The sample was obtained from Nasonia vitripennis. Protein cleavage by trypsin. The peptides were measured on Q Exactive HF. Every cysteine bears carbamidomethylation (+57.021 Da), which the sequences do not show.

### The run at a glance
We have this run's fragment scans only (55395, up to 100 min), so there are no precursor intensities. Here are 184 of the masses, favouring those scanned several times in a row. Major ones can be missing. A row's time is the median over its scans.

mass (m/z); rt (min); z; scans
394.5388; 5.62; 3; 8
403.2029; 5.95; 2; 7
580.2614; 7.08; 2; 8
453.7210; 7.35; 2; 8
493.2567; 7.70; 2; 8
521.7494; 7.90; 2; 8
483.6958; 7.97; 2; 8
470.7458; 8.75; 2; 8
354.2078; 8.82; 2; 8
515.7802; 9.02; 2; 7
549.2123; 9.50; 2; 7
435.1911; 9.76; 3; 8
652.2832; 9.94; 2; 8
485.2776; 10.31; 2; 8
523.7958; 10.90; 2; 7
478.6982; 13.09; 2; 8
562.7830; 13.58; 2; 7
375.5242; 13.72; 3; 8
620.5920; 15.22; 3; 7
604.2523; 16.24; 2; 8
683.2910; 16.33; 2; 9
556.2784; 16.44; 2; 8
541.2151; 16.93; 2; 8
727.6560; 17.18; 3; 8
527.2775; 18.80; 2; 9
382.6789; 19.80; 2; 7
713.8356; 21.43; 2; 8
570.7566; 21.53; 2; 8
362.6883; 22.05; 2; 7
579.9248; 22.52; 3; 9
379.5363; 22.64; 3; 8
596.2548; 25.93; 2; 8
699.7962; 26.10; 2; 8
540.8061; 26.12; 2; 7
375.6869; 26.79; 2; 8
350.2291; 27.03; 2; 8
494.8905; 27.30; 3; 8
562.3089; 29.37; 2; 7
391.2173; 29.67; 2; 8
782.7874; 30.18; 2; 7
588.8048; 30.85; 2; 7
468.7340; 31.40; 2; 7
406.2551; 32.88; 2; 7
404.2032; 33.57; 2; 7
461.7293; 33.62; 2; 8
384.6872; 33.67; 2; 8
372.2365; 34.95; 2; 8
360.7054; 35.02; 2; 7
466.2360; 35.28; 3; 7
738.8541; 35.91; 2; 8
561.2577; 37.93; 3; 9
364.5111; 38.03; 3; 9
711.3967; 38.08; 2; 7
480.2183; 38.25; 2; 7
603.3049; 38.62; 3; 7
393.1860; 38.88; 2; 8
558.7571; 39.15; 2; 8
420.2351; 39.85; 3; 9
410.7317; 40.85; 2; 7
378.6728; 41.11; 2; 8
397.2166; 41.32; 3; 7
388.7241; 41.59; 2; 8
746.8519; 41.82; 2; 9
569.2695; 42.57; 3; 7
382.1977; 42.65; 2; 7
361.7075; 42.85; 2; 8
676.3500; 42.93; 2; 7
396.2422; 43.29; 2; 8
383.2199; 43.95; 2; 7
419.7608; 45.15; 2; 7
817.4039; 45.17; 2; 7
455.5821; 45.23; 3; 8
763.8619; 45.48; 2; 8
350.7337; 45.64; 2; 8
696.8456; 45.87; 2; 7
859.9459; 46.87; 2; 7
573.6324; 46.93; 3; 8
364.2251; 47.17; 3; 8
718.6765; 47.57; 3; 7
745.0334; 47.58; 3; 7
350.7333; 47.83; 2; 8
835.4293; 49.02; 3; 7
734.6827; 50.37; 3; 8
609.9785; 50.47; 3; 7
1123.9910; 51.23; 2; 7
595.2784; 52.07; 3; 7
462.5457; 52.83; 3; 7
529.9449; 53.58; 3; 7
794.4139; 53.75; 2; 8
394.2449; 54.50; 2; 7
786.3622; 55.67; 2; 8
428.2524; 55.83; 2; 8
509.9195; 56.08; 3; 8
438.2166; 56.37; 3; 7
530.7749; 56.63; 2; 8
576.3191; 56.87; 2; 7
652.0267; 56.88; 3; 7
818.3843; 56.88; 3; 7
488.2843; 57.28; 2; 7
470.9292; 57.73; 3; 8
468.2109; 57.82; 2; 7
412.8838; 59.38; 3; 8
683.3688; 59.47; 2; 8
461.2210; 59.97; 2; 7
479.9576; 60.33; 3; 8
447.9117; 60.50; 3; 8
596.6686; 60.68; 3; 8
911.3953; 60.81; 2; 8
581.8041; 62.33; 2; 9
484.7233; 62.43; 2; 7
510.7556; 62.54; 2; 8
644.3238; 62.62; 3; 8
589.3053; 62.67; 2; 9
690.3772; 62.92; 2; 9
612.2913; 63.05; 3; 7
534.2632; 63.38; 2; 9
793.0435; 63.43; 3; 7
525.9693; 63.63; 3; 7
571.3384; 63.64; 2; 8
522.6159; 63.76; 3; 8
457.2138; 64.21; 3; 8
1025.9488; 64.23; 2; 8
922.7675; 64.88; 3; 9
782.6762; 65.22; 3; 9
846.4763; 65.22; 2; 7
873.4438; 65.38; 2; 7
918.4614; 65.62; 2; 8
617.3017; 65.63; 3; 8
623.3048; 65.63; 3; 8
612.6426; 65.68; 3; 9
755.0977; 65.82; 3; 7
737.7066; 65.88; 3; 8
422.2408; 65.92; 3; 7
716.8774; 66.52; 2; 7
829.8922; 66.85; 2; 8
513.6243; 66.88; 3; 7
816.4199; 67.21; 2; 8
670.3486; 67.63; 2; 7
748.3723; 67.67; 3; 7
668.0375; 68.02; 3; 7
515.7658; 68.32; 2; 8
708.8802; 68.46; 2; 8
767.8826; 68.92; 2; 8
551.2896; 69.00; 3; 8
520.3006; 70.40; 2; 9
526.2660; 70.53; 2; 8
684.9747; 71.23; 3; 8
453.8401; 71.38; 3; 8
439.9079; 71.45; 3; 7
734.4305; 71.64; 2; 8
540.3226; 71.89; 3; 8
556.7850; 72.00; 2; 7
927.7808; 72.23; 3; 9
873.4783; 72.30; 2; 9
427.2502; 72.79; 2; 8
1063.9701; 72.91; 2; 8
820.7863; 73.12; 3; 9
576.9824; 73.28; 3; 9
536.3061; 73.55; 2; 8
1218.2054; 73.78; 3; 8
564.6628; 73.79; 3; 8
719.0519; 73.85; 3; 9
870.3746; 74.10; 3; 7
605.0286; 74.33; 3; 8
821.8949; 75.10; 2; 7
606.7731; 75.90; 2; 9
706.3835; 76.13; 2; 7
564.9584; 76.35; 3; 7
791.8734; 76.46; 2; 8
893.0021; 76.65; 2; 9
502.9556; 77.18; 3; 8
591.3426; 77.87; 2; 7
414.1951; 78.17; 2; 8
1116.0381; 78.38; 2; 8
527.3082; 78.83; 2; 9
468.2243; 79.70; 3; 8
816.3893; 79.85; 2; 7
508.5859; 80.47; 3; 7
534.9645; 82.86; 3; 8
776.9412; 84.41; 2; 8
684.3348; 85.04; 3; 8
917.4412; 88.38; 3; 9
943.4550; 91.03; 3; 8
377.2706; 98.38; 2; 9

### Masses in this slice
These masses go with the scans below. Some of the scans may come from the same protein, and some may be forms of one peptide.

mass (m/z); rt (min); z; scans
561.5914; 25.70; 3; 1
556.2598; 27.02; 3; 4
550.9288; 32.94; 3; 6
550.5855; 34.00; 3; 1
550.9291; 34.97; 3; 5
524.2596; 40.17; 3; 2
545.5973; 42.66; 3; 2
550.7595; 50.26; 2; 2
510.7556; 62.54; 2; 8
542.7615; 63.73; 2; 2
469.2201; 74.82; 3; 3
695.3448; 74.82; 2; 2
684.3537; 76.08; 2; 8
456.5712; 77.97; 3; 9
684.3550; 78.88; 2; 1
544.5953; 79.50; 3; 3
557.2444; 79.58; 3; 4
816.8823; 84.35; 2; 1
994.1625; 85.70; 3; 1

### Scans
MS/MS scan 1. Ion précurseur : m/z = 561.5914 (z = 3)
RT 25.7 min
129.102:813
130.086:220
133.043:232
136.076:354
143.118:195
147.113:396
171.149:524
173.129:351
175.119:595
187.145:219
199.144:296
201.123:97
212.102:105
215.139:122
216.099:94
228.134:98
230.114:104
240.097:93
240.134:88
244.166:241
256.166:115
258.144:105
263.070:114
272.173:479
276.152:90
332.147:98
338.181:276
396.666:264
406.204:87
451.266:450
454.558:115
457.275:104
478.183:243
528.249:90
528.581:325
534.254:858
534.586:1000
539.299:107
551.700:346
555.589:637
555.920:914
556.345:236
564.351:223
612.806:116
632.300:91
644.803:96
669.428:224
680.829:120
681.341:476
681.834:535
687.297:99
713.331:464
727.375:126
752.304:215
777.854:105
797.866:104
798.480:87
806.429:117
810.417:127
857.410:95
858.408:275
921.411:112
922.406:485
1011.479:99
Top candidate: QEHREEM[+15.9949]M[+31.9898]LLYR - good, 90%
From: Uncharacterized protein (A0A7M7IX93)
Fragment annotation: 136.076 imm(Y); 175.119 y1; 230.114 a2; 240.097 b2-H2O; 332.147 b5-NH3++; 338.181 y2; 396.666 b6-NH3++; 451.266 y3; 551.700 b8-NH3++; 555.589 p-H2O+++; 555.920 p-NH3+++; 564.351 y4; 612.806 y9-CH4SO++; 644.803 y9++; 713.331 y10++; 727.375 y5; 777.854 y11++; 810.417 y6-CH4SO

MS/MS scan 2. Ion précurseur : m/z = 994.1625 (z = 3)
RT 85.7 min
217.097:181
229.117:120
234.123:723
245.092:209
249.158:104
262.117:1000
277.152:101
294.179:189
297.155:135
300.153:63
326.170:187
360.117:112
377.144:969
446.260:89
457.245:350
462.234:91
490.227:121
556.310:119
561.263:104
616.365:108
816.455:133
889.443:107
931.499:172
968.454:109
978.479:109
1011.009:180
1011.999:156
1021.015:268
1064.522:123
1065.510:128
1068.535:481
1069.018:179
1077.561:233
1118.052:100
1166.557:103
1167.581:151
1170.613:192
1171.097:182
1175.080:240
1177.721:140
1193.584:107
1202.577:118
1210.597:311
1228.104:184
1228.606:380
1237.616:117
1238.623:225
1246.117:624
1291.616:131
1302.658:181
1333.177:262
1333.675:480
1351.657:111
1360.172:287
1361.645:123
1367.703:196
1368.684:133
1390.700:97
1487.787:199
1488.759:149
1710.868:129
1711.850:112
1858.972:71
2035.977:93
Top candidate: NFDIAANVDYFTNKEAVHDFLVYFK - good, 90%
From: Uncharacterized protein (A0A7M7IX93)
Fragment annotation: 229.117 internal DI; 234.123 a2; 245.092 b2-NH3; 262.117 b2; 277.152 y2-NH3; 294.179 y2; 300.153 internal DIA; 360.117 b3-NH3; 377.144 b3; 457.245 y3; 462.234 a4; 490.227 b4; 556.310 y4; 561.263 b5; 816.455 y6; 931.499 y7; 1011.009 y16++; 1068.535 y8; 1118.052 y18++; 1166.557 y19-NH3++; 1175.080 y19++; 1210.597 y20++; 1237.616 y21-NH3++; 1246.117 y21++; 1302.658 y22++; 1351.657 y23-NH3++; 1360.172 y23++; 1367.703 y11; 1710.868 y14

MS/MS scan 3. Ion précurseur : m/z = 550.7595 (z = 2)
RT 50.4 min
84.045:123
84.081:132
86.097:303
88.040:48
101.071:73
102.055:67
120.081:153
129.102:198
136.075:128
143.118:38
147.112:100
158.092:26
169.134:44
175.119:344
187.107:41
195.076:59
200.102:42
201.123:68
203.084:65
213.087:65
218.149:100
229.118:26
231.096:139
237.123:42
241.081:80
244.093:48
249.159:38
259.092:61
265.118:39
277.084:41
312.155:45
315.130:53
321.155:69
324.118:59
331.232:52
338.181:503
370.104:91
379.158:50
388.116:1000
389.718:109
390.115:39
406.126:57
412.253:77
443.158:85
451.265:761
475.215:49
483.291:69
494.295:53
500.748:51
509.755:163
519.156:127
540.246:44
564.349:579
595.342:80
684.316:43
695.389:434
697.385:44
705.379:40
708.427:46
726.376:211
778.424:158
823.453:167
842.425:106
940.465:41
Compared with scan 1, the neutral mass is about 582.25 Da lighter. Shared peaks include scan 1's y1, y2, y3 and y4.
Top candidate: EEM[+15.9949]MLLYR - firm, 99%
From: Uncharacterized protein (A0A7M7IX93)
Fragment annotation: 84.045 imm(E-H2O); 86.097 imm(L/I); 102.055 a1; 136.075 imm(Y); 158.092 y1-NH3; 175.119 y1; 231.096 a2; 241.081 b2-H2O; 259.092 b2; 277.084 internal EM[+15.9949]; 321.155 y2-NH3; 338.181 y2; 388.116 b3-H2O; 406.126 b3; 451.265 y3; 519.156 b4-H2O; 564.349 y4; 695.389 y5; 778.424 y6-CH4SO; 842.425 y6
Likely interfering peptide: KSPVAQDVDLTYIAK [z=3] - 147.112 y1; 218.149 y2; 331.232 y3; 412.253 b4; 483.291 b5; 494.295 y4; 595.342 y5; 708.427 y6; 726.376 b7; 823.453 y7; 940.465 b9

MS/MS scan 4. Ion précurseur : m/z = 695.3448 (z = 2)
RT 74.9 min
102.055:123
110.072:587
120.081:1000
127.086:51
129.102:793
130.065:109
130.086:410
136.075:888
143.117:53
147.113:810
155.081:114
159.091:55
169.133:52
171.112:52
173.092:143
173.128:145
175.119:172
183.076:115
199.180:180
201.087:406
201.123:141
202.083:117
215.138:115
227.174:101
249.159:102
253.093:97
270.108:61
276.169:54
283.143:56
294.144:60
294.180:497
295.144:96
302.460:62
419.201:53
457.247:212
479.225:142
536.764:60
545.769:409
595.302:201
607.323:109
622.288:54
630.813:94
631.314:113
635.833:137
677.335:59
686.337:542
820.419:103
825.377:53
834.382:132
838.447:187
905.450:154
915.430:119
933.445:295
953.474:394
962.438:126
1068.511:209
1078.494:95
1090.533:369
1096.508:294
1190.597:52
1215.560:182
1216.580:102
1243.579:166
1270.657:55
Top candidate: EAVHDFLVYFK plus a sodium ion in place of a proton (+21.982 Da), site not determined - good, 90%
From: Uncharacterized protein (A0A7M7IX93)
Fragment annotation: 102.055 a1; 110.072 imm(H); 120.081 imm(F); 129.102 y1-H2O; 130.086 y1-NH3; 136.075 imm(Y); 143.117 internal AV-CO; 147.113 y1; 171.112 internal AV; 173.092 a2; 183.076 b2-H2O; 201.087 b2; 276.169 y2-H2O; 294.180 y2; 419.201 b4-H2O; 457.247 y3; 536.764 y8-H2O++; 545.769 y8++; 595.302 y9++; 622.288 b10++; 630.813 y10++; 631.314 y10++ iso1; 686.337 p-H2O++; 834.382 b7; 905.450 a8; 915.430 b8-H2O; 933.445 b8; 953.474 y7; 1068.511 a9; 1078.494 b9-H2O; 1090.533 y8; 1096.508 b9; 1243.579 b10

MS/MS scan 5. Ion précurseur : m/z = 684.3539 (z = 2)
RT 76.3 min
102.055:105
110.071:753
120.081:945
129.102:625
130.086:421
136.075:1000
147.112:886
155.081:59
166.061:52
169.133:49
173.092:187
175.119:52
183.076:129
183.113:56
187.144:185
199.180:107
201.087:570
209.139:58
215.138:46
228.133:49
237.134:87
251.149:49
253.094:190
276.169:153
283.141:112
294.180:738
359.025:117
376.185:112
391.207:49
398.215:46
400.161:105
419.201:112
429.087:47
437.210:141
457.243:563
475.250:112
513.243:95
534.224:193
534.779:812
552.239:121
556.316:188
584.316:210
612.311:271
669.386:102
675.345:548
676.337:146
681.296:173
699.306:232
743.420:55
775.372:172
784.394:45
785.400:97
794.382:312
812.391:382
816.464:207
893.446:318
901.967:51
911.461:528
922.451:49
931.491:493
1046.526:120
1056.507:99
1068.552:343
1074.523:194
Compared with scan 4, the neutral mass is about 21.98 Da lighter. Recurring here: scan 4's b2, y1, y2 and y3. Shifted by that mass: that scan's b7 to 812.391, b8 to 911.461, b9 to 1074.523, y7 to 931.491, y8 to 1068.552.
Top candidate: EAVHDFLVYFK - firm, 99%
From: Uncharacterized protein (A0A7M7IX93)
Fragment annotation: 102.055 a1; 110.071 imm(H); 120.081 imm(F); 129.102 y1-H2O; 130.086 y1-NH3; 136.075 imm(Y); 147.112 y1; 173.092 a2; 183.076 b2-H2O; 201.087 b2; 209.139 internal VH-CO; 237.134 internal VH; 253.094 internal HD; 276.169 y2-H2O; 294.180 y2; 376.185 internal DFL; 400.161 internal HDF; 419.201 b4-H2O; 437.210 b4; 457.243 y3; 475.250 internal DFLV; 513.243 internal HDFL; 534.224 b5-H2O; 534.779 y8++; 552.239 b5; 556.316 y4; 584.316 y9++; 675.345 p-H2O++; 681.296 b6-H2O; 699.306 b6; 784.394 a7; 794.382 b7-H2O; 812.391 b7; 816.464 y6; 893.446 b8-H2O; 911.461 b8; 931.491 y7; 1046.526 a9; 1056.507 b9-H2O; 1068.552 y8; 1074.523 b9

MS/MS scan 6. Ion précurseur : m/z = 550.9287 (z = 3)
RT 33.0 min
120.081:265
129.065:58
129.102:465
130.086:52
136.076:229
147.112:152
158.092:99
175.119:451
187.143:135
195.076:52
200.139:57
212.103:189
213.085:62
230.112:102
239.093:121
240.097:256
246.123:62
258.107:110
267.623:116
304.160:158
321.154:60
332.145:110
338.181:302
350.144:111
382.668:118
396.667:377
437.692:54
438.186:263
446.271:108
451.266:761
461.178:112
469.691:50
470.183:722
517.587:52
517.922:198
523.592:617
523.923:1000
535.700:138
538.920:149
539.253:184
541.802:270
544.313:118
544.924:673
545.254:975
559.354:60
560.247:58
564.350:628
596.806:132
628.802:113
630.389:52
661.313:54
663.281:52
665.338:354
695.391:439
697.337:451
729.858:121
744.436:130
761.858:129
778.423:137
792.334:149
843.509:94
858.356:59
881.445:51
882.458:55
Compared with scan 1, this peptide measures about 31.99 Da lighter. Recurring here: that scan's y1, y2, y3 and y4. Shifted by that mass, divided by the ion's charge: scan 1's y5 to 695.391, y9++ to 628.802, y10++ to 697.337, y11++ to 761.858.
Top candidate: QEHREEM[+15.9949]MLLYR - good, 95%
From: Uncharacterized protein (A0A7M7IX93)
Fragment annotation: 136.076 imm(Y); 158.092 y1-NH3; 175.119 y1; 230.112 a2; 240.097 b2-H2O; 258.107 b2; 267.623 b4-NH3++; 321.154 y2-NH3; 332.145 b5-NH3++; 338.181 y2; 396.667 b6-NH3++; 451.266 y3; 469.691 b7-H2O++; 470.183 b7-NH3++; 535.700 b8-NH3++; 544.924 p-H2O+++; 545.254 p-NH3+++; 564.350 y4; 596.806 y9-CH4SO++; 628.802 y9++; 663.281 b5-NH3; 665.338 y10-CH4SO++; 695.391 y5; 697.337 y10++; 729.858 y11-CH4SO++; 761.858 y11++; 778.423 y6-CH4SO

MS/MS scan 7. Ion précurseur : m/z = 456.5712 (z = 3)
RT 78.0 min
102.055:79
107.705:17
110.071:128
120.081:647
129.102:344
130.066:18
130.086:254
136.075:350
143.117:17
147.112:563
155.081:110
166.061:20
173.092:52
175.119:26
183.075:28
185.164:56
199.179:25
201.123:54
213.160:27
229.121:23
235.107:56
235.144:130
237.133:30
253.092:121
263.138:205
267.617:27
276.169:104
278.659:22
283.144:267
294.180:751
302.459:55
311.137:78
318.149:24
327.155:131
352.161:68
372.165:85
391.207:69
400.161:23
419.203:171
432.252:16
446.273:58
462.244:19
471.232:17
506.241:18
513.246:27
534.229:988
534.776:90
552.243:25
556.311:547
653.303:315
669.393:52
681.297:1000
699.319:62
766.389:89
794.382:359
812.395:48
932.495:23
Same neutral mass as scan 5, at another charge, but 2 min later. Shared peaks include scan 5's b5, b6, b7, y1, y2, y4 and y8++.
Top candidate: EAVHDFLVYFK - firm, 99%
From: Uncharacterized protein (A0A7M7IX93)
Fragment annotation: 102.055 a1; 110.071 imm(H); 120.081 imm(F); 129.102 y1-H2O; 130.086 y1-NH3; 136.075 imm(Y); 147.112 y1; 173.092 a2; 183.075 b2-H2O; 185.164 internal LV-CO; 213.160 internal LV; 235.144 internal VY-CO; 237.133 internal VH; 253.092 internal HD; 263.138 internal VY; 267.617 b5-H2O++; 276.169 y2-H2O; 278.659 y4++; 283.144 internal YF-CO; 294.180 y2; 311.137 internal YF; 352.161 internal VHD; 400.161 internal HDF; 419.203 b4-H2O; 513.246 internal HDFL; 534.229 b5-H2O; 534.776 y8++; 552.243 b5; 556.311 y4; 669.393 y5; 681.297 b6-H2O; 699.319 b6; 794.382 b7-H2O; 812.395 b7

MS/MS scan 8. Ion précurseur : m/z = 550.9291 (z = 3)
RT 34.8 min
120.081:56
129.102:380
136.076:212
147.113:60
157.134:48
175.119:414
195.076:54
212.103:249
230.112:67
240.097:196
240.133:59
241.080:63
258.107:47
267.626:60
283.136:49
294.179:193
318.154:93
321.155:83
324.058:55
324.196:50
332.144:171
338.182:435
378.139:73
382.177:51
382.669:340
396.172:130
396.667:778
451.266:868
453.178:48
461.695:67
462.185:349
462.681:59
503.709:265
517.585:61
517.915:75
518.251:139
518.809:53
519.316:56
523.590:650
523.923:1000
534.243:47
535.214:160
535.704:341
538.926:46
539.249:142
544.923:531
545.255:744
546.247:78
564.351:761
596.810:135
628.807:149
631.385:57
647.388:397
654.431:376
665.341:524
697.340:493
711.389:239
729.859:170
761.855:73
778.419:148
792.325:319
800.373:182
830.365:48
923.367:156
Same precursor as scan 6, but 2 min later. A modification may sit on another residue here, which would move the fragments between the two sites. The peaks in common include that scan's b2, y1, y2, y3, y4, y9++, y10++ and y11++.
Top candidate: QEHREEMM[+15.9949]LLYR - firm, 98%
From: Uncharacterized protein (A0A7M7IX93)
Fragment annotation: 136.076 imm(Y); 175.119 y1; 230.112 a2; 240.097 b2-H2O; 241.080 b2-NH3; 258.107 b2; 267.626 b4-NH3++; 321.155 y2-NH3; 332.144 b5-NH3++; 338.182 y2; 378.139 b3-NH3; 396.172 b6-H2O++; 396.667 b6-NH3++; 451.266 y3; 461.695 b7-H2O++; 462.185 b7-NH3++; 534.243 b4-NH3; 535.214 b8-H2O++; 535.704 b8-NH3++; 544.923 p-H2O+++; 545.255 p-NH3+++; 564.351 y4; 596.810 y9-CH4SO++; 628.807 y9++; 647.388 y5-CH4SO; 665.341 y10-CH4SO++; 697.340 y10++; 711.389 y5; 729.859 y11-CH4SO++; 761.855 y11++; 792.325 b6-NH3; 923.367 b7-NH3

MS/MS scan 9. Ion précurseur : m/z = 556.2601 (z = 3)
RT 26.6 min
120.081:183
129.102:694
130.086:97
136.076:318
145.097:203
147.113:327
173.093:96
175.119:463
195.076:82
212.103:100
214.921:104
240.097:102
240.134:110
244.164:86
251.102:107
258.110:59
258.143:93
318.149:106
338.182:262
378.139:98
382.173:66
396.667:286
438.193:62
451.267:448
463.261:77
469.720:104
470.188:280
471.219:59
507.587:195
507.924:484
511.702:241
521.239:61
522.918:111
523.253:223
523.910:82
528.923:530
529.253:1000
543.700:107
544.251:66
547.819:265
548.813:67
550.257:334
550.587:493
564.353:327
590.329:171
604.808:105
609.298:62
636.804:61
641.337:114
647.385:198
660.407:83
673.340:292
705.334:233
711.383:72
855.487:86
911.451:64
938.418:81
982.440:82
Relative to scan 8, this peptide measures about 15.99 Da heavier. Recurring here: scan 8's b2, y1, y2, y3, y4 and y5. Shifted by that mass, divided by the ion's charge: scan 8's y9++ to 636.804, y10++ to 705.334.
Top candidate: QEHREEM[+15.9949]M[+15.9949]LLYR - firm, 99%
From: Uncharacterized protein (A0A7M7IX93)
Fragment annotation: 136.076 imm(Y); 175.119 y1; 240.097 b2-H2O; 258.110 b2; 338.182 y2; 378.139 b3-NH3; 396.667 b6-NH3++; 451.267 y3; 470.188 b7-NH3++; 543.700 b8-NH3++; 550.257 p-H2O+++; 550.587 p-NH3+++; 564.353 y4; 604.808 y9-CH4SO++; 636.804 y9++; 647.385 y5-CH4SO; 673.340 y10-CH4SO++; 705.334 y10++; 711.383 y5

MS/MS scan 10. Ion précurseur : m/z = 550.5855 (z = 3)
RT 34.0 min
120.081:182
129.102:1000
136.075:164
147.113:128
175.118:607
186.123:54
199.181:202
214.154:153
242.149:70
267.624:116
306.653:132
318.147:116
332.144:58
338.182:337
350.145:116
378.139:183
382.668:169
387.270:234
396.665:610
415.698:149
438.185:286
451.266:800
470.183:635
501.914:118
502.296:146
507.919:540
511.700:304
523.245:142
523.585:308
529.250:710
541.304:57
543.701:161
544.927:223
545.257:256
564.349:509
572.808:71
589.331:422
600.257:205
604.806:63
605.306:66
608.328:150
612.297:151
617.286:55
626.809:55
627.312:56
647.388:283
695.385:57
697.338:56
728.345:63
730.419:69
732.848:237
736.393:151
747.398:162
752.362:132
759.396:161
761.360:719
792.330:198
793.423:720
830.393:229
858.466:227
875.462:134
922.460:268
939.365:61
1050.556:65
Against scan 6, the neutral mass is about 1.03 Da lighter. Recurring here: scan 6's y1, y2, y3 and y4.
Top candidate: [-17.0265]-QEHREEM[+15.9949]M[+15.9949]LLYR - firm, 99%
From: Uncharacterized protein (A0A7M7IX93)
Fragment annotation: 136.075 imm(Y); 175.118 y1; 267.624 b4++; 332.144 b5++; 338.182 y2; 350.145 a3; 378.139 b3; 396.665 b6++; 451.266 y3; 470.183 b7++; 529.250 p-CH4SO+++; 543.701 b8++; 564.349 y4; 647.388 y5-CH4SO; 792.330 b6; 939.365 b7
Likely interfering peptide: KGPDSDKEGFSDLVR [z=3] - 186.123 b2; 387.270 y3; 502.296 y4; 589.331 y5; 600.257 b6; 736.393 y6; 793.423 y7; 922.460 y8; 1050.556 y9

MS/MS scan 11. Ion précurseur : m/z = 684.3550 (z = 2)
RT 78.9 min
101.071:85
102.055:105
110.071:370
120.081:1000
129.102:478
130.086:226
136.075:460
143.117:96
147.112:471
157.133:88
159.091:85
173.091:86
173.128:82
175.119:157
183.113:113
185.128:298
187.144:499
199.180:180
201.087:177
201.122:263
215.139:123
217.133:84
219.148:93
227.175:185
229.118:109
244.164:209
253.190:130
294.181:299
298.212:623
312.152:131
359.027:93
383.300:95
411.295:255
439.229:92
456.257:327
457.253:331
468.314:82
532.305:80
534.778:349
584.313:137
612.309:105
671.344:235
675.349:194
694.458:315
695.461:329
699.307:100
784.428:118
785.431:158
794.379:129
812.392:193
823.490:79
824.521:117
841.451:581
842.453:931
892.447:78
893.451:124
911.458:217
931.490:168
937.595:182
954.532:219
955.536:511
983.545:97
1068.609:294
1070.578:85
The same precursor as scan 5, but 3 min later. Recurring here: scan 5's b6, b7, b8, y1, y2, y7, y8++ and y9++.
Top candidate: EAVHDFLVYFK - firm, 99%
From: Uncharacterized protein (A0A7M7IX93)
Fragment annotation: 102.055 a1; 110.071 imm(H); 120.081 imm(F); 129.102 y1-H2O; 130.086 y1-NH3; 136.075 imm(Y); 147.112 y1; 173.091 a2; 201.087 b2; 294.181 y2; 534.778 y8++; 584.313 y9++; 675.349 p-H2O++; 699.307 b6; 794.379 b7-H2O; 812.392 b7; 893.451 b8-H2O; 911.458 b8; 931.490 y7
Likely interfering peptide: LAILLGLSQPPSR [z=2] - 175.119 y1; 185.128 b2; 298.212 b3; 411.295 b4; 456.257 y4; 671.344 y6; 784.428 y7; 841.451 y8; 954.532 y9

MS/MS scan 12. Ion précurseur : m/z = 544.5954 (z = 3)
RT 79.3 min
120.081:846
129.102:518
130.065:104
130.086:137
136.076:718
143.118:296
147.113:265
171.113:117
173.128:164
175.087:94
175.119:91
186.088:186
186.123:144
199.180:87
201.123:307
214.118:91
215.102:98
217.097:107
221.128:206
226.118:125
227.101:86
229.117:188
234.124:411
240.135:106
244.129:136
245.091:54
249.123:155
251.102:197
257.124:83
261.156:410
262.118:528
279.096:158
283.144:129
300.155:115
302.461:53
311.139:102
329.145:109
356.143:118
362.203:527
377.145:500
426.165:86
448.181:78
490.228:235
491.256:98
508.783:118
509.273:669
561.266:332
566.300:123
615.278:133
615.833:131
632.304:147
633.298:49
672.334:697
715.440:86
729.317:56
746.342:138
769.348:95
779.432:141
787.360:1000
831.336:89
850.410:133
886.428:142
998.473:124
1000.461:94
Relative to scan 2, the neutral mass is about 1348.70 Da lighter. Shared peaks include that scan's b2, b3, b4 and b5.
Top candidate: NFDIAANVDYFTNK - firm, 99%
From: Uncharacterized protein (A0A7M7IX93)
Fragment annotation: 120.081 imm(F); 129.102 y1-H2O; 130.086 y1-NH3; 136.076 imm(Y); 147.113 y1; 186.088 internal AN; 186.123 internal NV-CO; 201.123 internal DI-CO; 214.118 internal NV; 215.102 internal VD; 221.128 internal FT-CO; 229.117 internal DI; 234.124 a2; 244.129 y2-NH3; 245.091 b2-NH3; 249.123 internal FT; 251.102 internal DY-CO; 257.124 internal AAN; 261.156 y2; 262.118 b2; 279.096 internal DY; 283.144 internal YF-CO; 300.155 internal DIA; 311.139 internal YF; 329.145 internal NVD; 362.203 y3; 377.145 b3; 426.165 internal DYF; 490.228 b4; 491.256 y4-H2O; 509.273 y4; 561.266 b5; 615.278 b6-NH3; 632.304 b6; 672.334 y5; 729.317 b7-NH3; 746.342 b7; 769.348 y6-H2O; 787.360 y6; 886.428 y7

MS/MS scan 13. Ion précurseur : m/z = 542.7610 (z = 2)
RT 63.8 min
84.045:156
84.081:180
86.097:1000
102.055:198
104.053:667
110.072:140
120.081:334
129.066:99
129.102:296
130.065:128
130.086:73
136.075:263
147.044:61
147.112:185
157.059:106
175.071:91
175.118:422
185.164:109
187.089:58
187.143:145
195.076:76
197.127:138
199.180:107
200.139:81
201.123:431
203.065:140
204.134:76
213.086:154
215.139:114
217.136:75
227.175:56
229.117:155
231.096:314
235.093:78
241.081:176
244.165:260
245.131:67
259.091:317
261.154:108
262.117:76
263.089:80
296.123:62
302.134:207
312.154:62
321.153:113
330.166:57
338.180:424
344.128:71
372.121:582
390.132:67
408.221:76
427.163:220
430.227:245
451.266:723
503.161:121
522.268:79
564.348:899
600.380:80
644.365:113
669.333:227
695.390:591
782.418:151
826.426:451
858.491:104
Against scan 3, this peptide measures about 16.00 Da lighter. Shared peaks include scan 3's b2, y1, y2, y3, y4 and y5. Shifted by that mass: that scan's b3 to 390.132, y6 to 826.426.
Top candidate: EEMMLLYR - firm, 99%
From: Uncharacterized protein (A0A7M7IX93)
Fragment annotation: 84.045 imm(E-H2O); 86.097 imm(L/I); 102.055 a1; 104.053 imm(M); 136.075 imm(Y); 175.118 y1; 199.180 internal LL-CO; 217.136 internal ML-CO; 227.175 internal LL; 231.096 a2; 235.093 internal MM-CO; 241.081 b2-H2O; 245.131 internal ML; 259.091 b2; 263.089 internal MM; 321.153 y2-NH3; 338.180 y2; 372.121 b3-H2O; 390.132 b3; 451.266 y3; 503.161 b4-H2O; 564.348 y4; 695.390 y5; 826.426 y6

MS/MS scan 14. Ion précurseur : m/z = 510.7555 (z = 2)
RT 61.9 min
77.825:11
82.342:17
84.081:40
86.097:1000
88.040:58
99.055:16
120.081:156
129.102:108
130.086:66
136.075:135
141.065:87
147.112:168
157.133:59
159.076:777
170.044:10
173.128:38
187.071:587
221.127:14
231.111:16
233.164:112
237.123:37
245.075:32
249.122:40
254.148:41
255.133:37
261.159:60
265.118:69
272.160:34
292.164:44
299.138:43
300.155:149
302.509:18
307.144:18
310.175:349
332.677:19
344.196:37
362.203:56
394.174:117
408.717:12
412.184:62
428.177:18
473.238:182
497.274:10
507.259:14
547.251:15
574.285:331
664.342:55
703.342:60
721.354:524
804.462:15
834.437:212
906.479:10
Top candidate: DALFTYYK - firm, 99%
From: Uncharacterized protein (A0A7M7IX93)
Fragment annotation: 84.081 imm(K-NH3); 86.097 imm(L/I); 88.040 a1; 120.081 imm(F); 129.102 y1-H2O; 130.086 y1-NH3; 136.075 imm(Y); 147.112 y1; 159.076 a2; 187.071 b2; 221.127 internal FT-CO; 231.111 internal FT-H2O; 233.164 internal LF-CO; 237.123 internal TY-CO; 249.122 internal FT; 261.159 internal LF; 265.118 internal TY; 272.160 a3; 292.164 y2-H2O; 300.155 b3; 310.175 y2; 394.174 internal FTY-H2O; 408.717 y6-H2O++; 412.184 internal FTY; 428.177 internal TYY; 473.238 y3; 574.285 y4; 703.342 y5-H2O; 721.354 y5; 834.437 y6

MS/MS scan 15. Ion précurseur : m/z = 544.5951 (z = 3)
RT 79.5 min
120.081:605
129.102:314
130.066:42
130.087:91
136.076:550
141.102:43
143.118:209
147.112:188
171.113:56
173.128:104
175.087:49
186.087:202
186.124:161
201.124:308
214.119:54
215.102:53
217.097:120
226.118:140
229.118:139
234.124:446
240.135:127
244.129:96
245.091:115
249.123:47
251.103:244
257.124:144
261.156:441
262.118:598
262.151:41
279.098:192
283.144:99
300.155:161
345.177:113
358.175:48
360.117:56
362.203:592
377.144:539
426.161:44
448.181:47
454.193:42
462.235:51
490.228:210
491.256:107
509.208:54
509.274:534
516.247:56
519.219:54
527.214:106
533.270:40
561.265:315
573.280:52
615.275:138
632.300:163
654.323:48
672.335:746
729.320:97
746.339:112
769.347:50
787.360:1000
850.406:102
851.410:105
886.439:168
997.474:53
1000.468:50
Same precursor as scan 12 and at about the same time. Shared peaks include that scan's b7, y1, y2, y3, y4, y5, y6 and y7.
Top candidate: NFDIAANVDYFTNK - firm, 99%
From: Uncharacterized protein (A0A7M7IX93)
Fragment annotation: 120.081 imm(F); 129.102 y1-H2O; 130.087 y1-NH3; 136.076 imm(Y); 147.112 y1; 186.087 internal AN; 186.124 internal NV-CO; 201.124 internal DI-CO; 214.119 internal NV; 215.102 internal VD; 229.118 internal DI; 234.124 a2; 244.129 y2-NH3; 245.091 b2-NH3; 249.123 internal FT; 251.103 internal DY-CO; 257.124 internal AAN; 261.156 y2; 262.118 b2; 279.098 internal DY; 300.155 internal DIA; 345.177 y3-NH3; 360.117 b3-NH3; 362.203 y3; 377.144 b3; 462.235 a4; 490.228 b4; 491.256 y4-H2O; 509.274 y4; 527.214 internal DYFT; 533.270 a5; 561.265 b5; 615.275 b6-NH3; 632.300 b6; 654.323 y5-H2O; 672.335 y5; 729.320 b7-NH3; 746.339 b7; 769.347 y6-H2O; 787.360 y6; 886.439 y7; 1000.468 y8

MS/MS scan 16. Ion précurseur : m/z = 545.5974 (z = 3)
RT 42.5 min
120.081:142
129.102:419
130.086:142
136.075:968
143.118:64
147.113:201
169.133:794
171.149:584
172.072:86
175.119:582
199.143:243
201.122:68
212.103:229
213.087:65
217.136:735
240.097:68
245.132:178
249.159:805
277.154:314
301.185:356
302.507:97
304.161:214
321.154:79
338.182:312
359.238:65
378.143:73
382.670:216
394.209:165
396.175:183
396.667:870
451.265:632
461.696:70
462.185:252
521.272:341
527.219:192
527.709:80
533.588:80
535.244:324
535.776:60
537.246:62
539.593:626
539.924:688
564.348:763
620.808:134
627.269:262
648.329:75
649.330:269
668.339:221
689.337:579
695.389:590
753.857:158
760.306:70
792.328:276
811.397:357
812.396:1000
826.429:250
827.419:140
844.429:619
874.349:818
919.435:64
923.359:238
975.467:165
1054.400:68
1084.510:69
Compared with scan 6, the neutral mass is about 15.99 Da lighter. Recurring here: that scan's y1, y2, y3, y4 and y5. Moved by the same mass, divided by the ion's charge: scan 6's y9++ to 620.808, y10++ to 689.337, y11++ to 753.857.
Top candidate: QEHREEMMLLYR - firm, 99%
From: Uncharacterized protein (A0A7M7IX93)
Fragment annotation: 136.075 imm(Y); 175.119 y1; 217.136 internal ML-CO; 240.097 b2-H2O; 245.132 internal ML; 249.159 internal LY-CO; 277.154 internal LY; 321.154 y2-NH3; 338.182 y2; 378.143 b3-NH3; 396.175 b6-H2O++; 396.667 b6-NH3++; 451.265 y3; 461.696 b7-H2O++; 462.185 b7-NH3++; 527.219 b8-H2O++; 527.709 b8-NH3++; 539.593 p-H2O+++; 539.924 p-NH3+++; 564.348 y4; 620.808 y9++; 689.337 y10++; 695.389 y5; 753.857 y11++; 792.328 b6-NH3; 826.429 y6; 923.359 b7-NH3; 1054.400 b8-NH3; 1084.510 y8

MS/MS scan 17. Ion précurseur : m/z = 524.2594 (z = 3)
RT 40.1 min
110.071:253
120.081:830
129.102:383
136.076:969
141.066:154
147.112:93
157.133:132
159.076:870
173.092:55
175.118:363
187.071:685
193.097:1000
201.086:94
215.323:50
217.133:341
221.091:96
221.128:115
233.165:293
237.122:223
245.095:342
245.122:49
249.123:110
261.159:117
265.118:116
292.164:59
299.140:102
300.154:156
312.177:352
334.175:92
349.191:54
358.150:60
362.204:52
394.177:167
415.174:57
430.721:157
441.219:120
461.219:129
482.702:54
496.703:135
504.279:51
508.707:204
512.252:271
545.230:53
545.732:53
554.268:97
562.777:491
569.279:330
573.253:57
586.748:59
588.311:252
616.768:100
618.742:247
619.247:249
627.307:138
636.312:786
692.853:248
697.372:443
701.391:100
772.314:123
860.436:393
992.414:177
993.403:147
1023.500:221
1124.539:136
Against scan 14, the neutral mass is about 550.26 Da heavier. The peaks in common include that scan's b2 and b3. Moved by the same mass: scan 14's y1 to 697.372 (y5 here), y2 to 860.436 (y6 here), y3 to 1023.500 (y7 here), y4 to 1124.539 (y8 here).
Top candidate: DALFTYYKQEHR - firm, 99%
From: Uncharacterized protein (A0A7M7IX93)
Fragment annotation: 110.071 imm(H); 120.081 imm(F); 136.076 imm(Y); 159.076 a2; 175.118 y1; 187.071 b2; 221.128 internal FT-CO; 233.165 internal LF-CO; 237.122 internal TY-CO; 249.123 internal FT; 261.159 internal LF; 265.118 internal TY; 292.164 internal YK; 300.154 b3; 312.177 y2; 349.191 y5++; 362.204 internal LFT; 430.721 y6++; 441.219 y3; 512.252 y7++; 554.268 y8-NH3++; 562.777 y8++; 569.279 y4; 627.307 y9-H2O++; 636.312 y9++; 692.853 y10++; 697.372 y5; 860.436 y6; 1023.500 y7; 1124.539 y8

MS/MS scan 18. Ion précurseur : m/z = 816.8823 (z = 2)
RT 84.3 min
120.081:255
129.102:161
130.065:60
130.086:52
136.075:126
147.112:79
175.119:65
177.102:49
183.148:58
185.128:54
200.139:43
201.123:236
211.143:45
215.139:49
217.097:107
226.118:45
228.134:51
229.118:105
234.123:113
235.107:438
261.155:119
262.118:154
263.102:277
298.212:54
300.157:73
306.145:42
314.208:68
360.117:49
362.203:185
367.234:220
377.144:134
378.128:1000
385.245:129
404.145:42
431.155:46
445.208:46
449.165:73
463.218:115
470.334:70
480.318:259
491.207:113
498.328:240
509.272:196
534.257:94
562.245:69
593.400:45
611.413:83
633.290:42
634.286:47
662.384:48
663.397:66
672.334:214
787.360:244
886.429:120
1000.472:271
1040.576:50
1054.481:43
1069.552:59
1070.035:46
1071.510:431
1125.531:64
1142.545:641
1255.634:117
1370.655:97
Against scan 12, the neutral mass is about 0.99 Da heavier. Recurring here: that scan's y1, y2, y3, y4, y5, y6 and y7. Moved by the same mass: that scan's b2 to 263.102, b3 to 378.128, b5 to 562.245, b6 to 633.290.
Top candidate: N[+0.9840]FDIAANVDYFTNK - firm, 98%
From: Uncharacterized protein (A0A7M7IX93)
Fragment annotation: 120.081 imm(F); 129.102 y1-H2O; 130.086 y1-NH3; 136.075 imm(Y); 147.112 y1; 185.128 internal IA; 201.123 internal DI-CO; 229.118 internal DI; 235.107 a2; 261.155 y2; 263.102 b2; 300.157 internal DIA; 360.117 b3-H2O; 362.203 y3; 378.128 b3; 509.272 y4; 534.257 a5; 562.245 b5; 633.290 b6; 672.334 y5; 787.360 y6; 886.429 y7; 1000.472 y8; 1054.481 y9-NH3; 1071.510 y9; 1142.545 y10; 1255.634 y11; 1370.655 y12

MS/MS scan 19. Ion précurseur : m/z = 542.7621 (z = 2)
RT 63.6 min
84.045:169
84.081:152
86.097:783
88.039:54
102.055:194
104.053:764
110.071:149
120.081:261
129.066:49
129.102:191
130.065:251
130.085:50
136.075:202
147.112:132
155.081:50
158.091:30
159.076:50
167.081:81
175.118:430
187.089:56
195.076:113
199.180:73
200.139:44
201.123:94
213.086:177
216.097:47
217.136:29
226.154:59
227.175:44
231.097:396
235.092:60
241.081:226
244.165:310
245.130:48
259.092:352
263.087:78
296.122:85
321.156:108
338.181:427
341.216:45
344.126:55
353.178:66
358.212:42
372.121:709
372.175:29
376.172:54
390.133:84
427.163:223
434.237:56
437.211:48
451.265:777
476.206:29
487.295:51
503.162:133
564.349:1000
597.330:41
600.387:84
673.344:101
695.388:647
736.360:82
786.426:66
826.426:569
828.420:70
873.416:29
The same precursor as scan 13 and at about the same time. Shared peaks include that scan's b2, b3, y1, y2, y3, y4, y5 and y6.
Top candidate: EEMMLLYR - firm, 99%
From: Uncharacterized protein (A0A7M7IX93)
Fragment annotation: 84.045 imm(E-H2O); 86.097 imm(L/I); 102.055 a1; 104.053 imm(M); 136.075 imm(Y); 158.091 y1-NH3; 175.118 y1; 199.180 internal LL-CO; 217.136 internal ML-CO; 227.175 internal LL; 231.097 a2; 235.092 internal MM-CO; 241.081 b2-H2O; 245.130 internal ML; 259.092 b2; 263.087 internal MM; 321.156 y2-NH3; 338.181 y2; 358.212 internal MLL; 372.121 b3-H2O; 376.172 internal MML; 390.133 b3; 434.237 y3-NH3; 451.265 y3; 503.162 b4-H2O; 564.349 y4; 695.388 y5; 826.426 y6

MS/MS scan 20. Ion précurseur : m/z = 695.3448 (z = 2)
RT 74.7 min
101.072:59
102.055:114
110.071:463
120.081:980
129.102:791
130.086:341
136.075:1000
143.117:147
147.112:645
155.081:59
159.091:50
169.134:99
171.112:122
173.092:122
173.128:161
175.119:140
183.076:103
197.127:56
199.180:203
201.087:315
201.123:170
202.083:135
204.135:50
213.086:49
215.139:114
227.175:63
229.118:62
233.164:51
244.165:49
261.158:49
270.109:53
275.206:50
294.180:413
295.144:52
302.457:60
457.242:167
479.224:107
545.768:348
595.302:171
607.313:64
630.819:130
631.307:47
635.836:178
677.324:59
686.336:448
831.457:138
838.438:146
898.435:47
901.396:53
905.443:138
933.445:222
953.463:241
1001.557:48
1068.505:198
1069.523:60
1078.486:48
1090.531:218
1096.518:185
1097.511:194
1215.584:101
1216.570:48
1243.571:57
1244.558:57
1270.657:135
The same precursor as scan 4 and at about the same time. Recurring here: that scan's y1, y2, y3, y7, y8, y8++, y9++ and y10++.
Top candidate: EAVHDFLVYFK with a sodium ion in place of a proton (+21.982 Da) (unlocalised) - good, 90%
From: Uncharacterized protein (A0A7M7IX93)
Fragment annotation: 102.055 a1; 110.071 imm(H); 120.081 imm(F); 129.102 y1-H2O; 130.086 y1-NH3; 136.075 imm(Y); 143.117 internal AV-CO; 147.112 y1; 171.112 internal AV; 173.092 a2; 183.076 b2-H2O; 201.087 b2; 233.164 internal FL-CO; 261.158 internal FL; 294.180 y2; 457.242 y3; 545.768 y8++; 595.302 y9++; 630.819 y10++; 686.336 p-H2O++; 905.443 a8; 933.445 b8; 953.463 y7; 1068.505 a9; 1078.486 b9-H2O; 1090.531 y8; 1096.518 b9; 1215.584 a10; 1243.571 b10

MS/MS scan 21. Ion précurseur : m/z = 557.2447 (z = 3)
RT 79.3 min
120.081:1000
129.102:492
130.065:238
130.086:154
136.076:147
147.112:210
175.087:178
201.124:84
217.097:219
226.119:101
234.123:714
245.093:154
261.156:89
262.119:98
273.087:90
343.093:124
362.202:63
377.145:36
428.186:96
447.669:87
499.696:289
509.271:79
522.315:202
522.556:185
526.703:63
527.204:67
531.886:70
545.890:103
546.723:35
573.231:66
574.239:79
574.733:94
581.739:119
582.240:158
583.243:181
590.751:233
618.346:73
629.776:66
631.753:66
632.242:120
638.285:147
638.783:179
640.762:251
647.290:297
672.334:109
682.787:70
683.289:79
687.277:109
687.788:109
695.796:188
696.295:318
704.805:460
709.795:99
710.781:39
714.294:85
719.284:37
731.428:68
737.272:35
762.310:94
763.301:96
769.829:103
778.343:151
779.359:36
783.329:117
Compared with scan 12, this peptide measures about 37.95 Da heavier. The peaks in common include scan 12's b2, b3, y1, y2, y3, y4 and y5.
Top candidate: NFDIAANVDYFTNK plus a calcium ion in place of two protons (+37.947 Da), site not determined - good, 90%
From: Uncharacterized protein (A0A7M7IX93)
Fragment annotation: 120.081 imm(F); 129.102 y1-H2O; 130.086 y1-NH3; 136.076 imm(Y); 147.112 y1; 234.123 a2; 245.093 b2-NH3; 261.156 y2; 262.119 b2; 362.202 y3; 377.145 b3; 509.271 y4; 546.723 y9-NH3++; 581.739 y10-H2O++; 582.240 y10-NH3++; 590.751 y10++; 638.285 y11-H2O++; 638.783 y11-NH3++; 647.290 y11++; 672.334 y5; 695.796 y12-H2O++; 696.295 y12-NH3++; 704.805 y12++; 769.829 y13-NH3++; 778.343 y13++

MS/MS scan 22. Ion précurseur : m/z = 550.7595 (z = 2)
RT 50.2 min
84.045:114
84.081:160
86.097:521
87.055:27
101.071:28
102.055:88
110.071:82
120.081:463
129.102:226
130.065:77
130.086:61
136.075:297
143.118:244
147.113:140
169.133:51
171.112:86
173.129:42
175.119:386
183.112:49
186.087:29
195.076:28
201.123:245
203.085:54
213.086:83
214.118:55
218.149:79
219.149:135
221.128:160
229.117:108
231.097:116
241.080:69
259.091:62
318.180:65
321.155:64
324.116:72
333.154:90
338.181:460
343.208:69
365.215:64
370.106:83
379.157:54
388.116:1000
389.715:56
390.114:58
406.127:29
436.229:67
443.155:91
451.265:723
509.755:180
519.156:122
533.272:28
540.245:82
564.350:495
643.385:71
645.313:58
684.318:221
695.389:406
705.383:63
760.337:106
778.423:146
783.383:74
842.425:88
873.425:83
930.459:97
The same precursor as scan 3 and at about the same time. Shared peaks include that scan's b2, b3, y1, y2, y3, y4, y5 and y6.
Top candidate: EEM[+15.9949]MLLYR - firm, 99%
From: Uncharacterized protein (A0A7M7IX93)
Fragment annotation: 84.045 imm(E-H2O); 86.097 imm(L/I); 102.055 a1; 136.075 imm(Y); 175.119 y1; 231.097 a2; 241.080 b2-H2O; 259.091 b2; 321.155 y2-NH3; 338.181 y2; 388.116 b3-H2O; 406.127 b3; 451.265 y3; 519.156 b4-H2O; 564.350 y4; 695.389 y5; 778.423 y6-CH4SO; 842.425 y6
Likely interfering peptide: GIFVYETGSK [z=2] - 147.113 y1; 171.112 b2; 318.180 b3; 684.318 y6; 783.383 y7; 930.459 y8

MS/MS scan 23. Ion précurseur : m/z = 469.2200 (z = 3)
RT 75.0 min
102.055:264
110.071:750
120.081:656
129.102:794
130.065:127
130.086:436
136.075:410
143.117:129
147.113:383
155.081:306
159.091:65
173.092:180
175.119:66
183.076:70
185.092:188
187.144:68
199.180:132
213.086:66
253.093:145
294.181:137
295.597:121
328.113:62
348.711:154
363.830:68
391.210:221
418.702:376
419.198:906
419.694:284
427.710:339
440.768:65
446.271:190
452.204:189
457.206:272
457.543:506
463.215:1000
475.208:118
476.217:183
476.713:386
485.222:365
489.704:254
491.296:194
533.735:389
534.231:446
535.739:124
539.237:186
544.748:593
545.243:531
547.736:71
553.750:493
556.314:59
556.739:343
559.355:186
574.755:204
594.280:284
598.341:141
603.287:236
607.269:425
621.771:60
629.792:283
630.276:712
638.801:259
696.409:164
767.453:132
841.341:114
Compared with scan 11, the neutral mass is about 37.94 Da heavier. Shared peaks include scan 11's y1 and y2. Shifted by that mass, divided by the ion's charge: scan 11's y8++ to 553.750, y9++ to 603.287.
Top candidate: EAVHDFLVYFK plus a calcium ion in place of two protons (+37.947 Da), site not determined - good, 90%
From: Uncharacterized protein (A0A7M7IX93)
Fragment annotation: 102.055 a1; 110.071 imm(H); 120.081 imm(F); 129.102 y1-H2O; 130.086 y1-NH3; 136.075 imm(Y); 147.113 y1; 173.092 a2; 183.076 b2-H2O; 294.181 y2; 295.597 b5++; 463.215 p-H2O+++; 475.208 b8++; 476.217 y7-H2O++; 476.713 y7-NH3++; 485.222 y7++; 544.748 y8-H2O++; 545.243 y8-NH3++; 547.736 b9-H2O++; 553.750 y8++; 556.314 y4; 556.739 b9++; 594.280 y9-H2O++; 603.287 y9++; 630.276 b10++; 638.801 y10++

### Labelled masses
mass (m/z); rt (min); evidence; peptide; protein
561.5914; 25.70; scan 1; QEHREEM[+15.9949]M[+31.9898]LLYR; Uncharacterized protein (A0A7M7IX93)
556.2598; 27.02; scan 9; QEHREEM[+15.9949]M[+15.9949]LLYR; Uncharacterized protein (A0A7M7IX93)
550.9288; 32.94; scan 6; QEHREEM[+15.9949]MLLYR; Uncharacterized protein (A0A7M7IX93)
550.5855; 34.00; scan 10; [-17.0265]-QEHREEM[+15.9949]M[+15.9949]LLYR; Uncharacterized protein (A0A7M7IX93)
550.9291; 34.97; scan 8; QEHREEMM[+15.9949]LLYR; Uncharacterized protein (A0A7M7IX93)
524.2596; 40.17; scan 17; DALFTYYKQEHR; Uncharacterized protein (A0A7M7IX93)
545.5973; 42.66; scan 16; QEHREEMMLLYR; Uncharacterized protein (A0A7M7IX93)
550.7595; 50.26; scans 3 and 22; EEM[+15.9949]MLLYR; Uncharacterized protein (A0A7M7IX93)
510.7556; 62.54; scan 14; DALFTYYK; Uncharacterized protein (A0A7M7IX93)
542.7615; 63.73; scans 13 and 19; EEMMLLYR; Uncharacterized protein (A0A7M7IX93)
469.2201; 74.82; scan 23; EAVHDFLVYFK with a calcium ion in place of two protons (+37.947 Da); the site is not settled; Uncharacterized protein (A0A7M7IX93)
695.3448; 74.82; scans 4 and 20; EAVHDFLVYFK plus a sodium ion in place of a proton (+21.982 Da), site not determined; Uncharacterized protein (A0A7M7IX93)
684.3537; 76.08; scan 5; EAVHDFLVYFK; Uncharacterized protein (A0A7M7IX93)
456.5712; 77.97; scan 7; EAVHDFLVYFK; Uncharacterized protein (A0A7M7IX93)
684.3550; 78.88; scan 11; EAVHDFLVYFK; Uncharacterized protein (A0A7M7IX93)
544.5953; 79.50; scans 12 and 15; NFDIAANVDYFTNK; Uncharacterized protein (A0A7M7IX93)
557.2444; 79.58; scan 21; NFDIAANVDYFTNK plus a calcium ion in place of two protons (+37.947 Da), site not determined; Uncharacterized protein (A0A7M7IX93)
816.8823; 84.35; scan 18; N[+0.9840]FDIAANVDYFTNK; Uncharacterized protein (A0A7M7IX93)
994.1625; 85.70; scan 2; NFDIAANVDYFTNKEAVHDFLVYFK; Uncharacterized protein (A0A7M7IX93)

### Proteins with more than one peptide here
- Scans 1, 2, 3, 4, 5, 6, 7, 8, 9, 10, 11, 12, 13, 14, 15, 16, 17, 18, 19, 20, 21, 22 and 23: 7 peptides of Uncharacterized protein (A0A7M7IX93). These scans cover residues 63-87 and 94-113 of its 698 residues.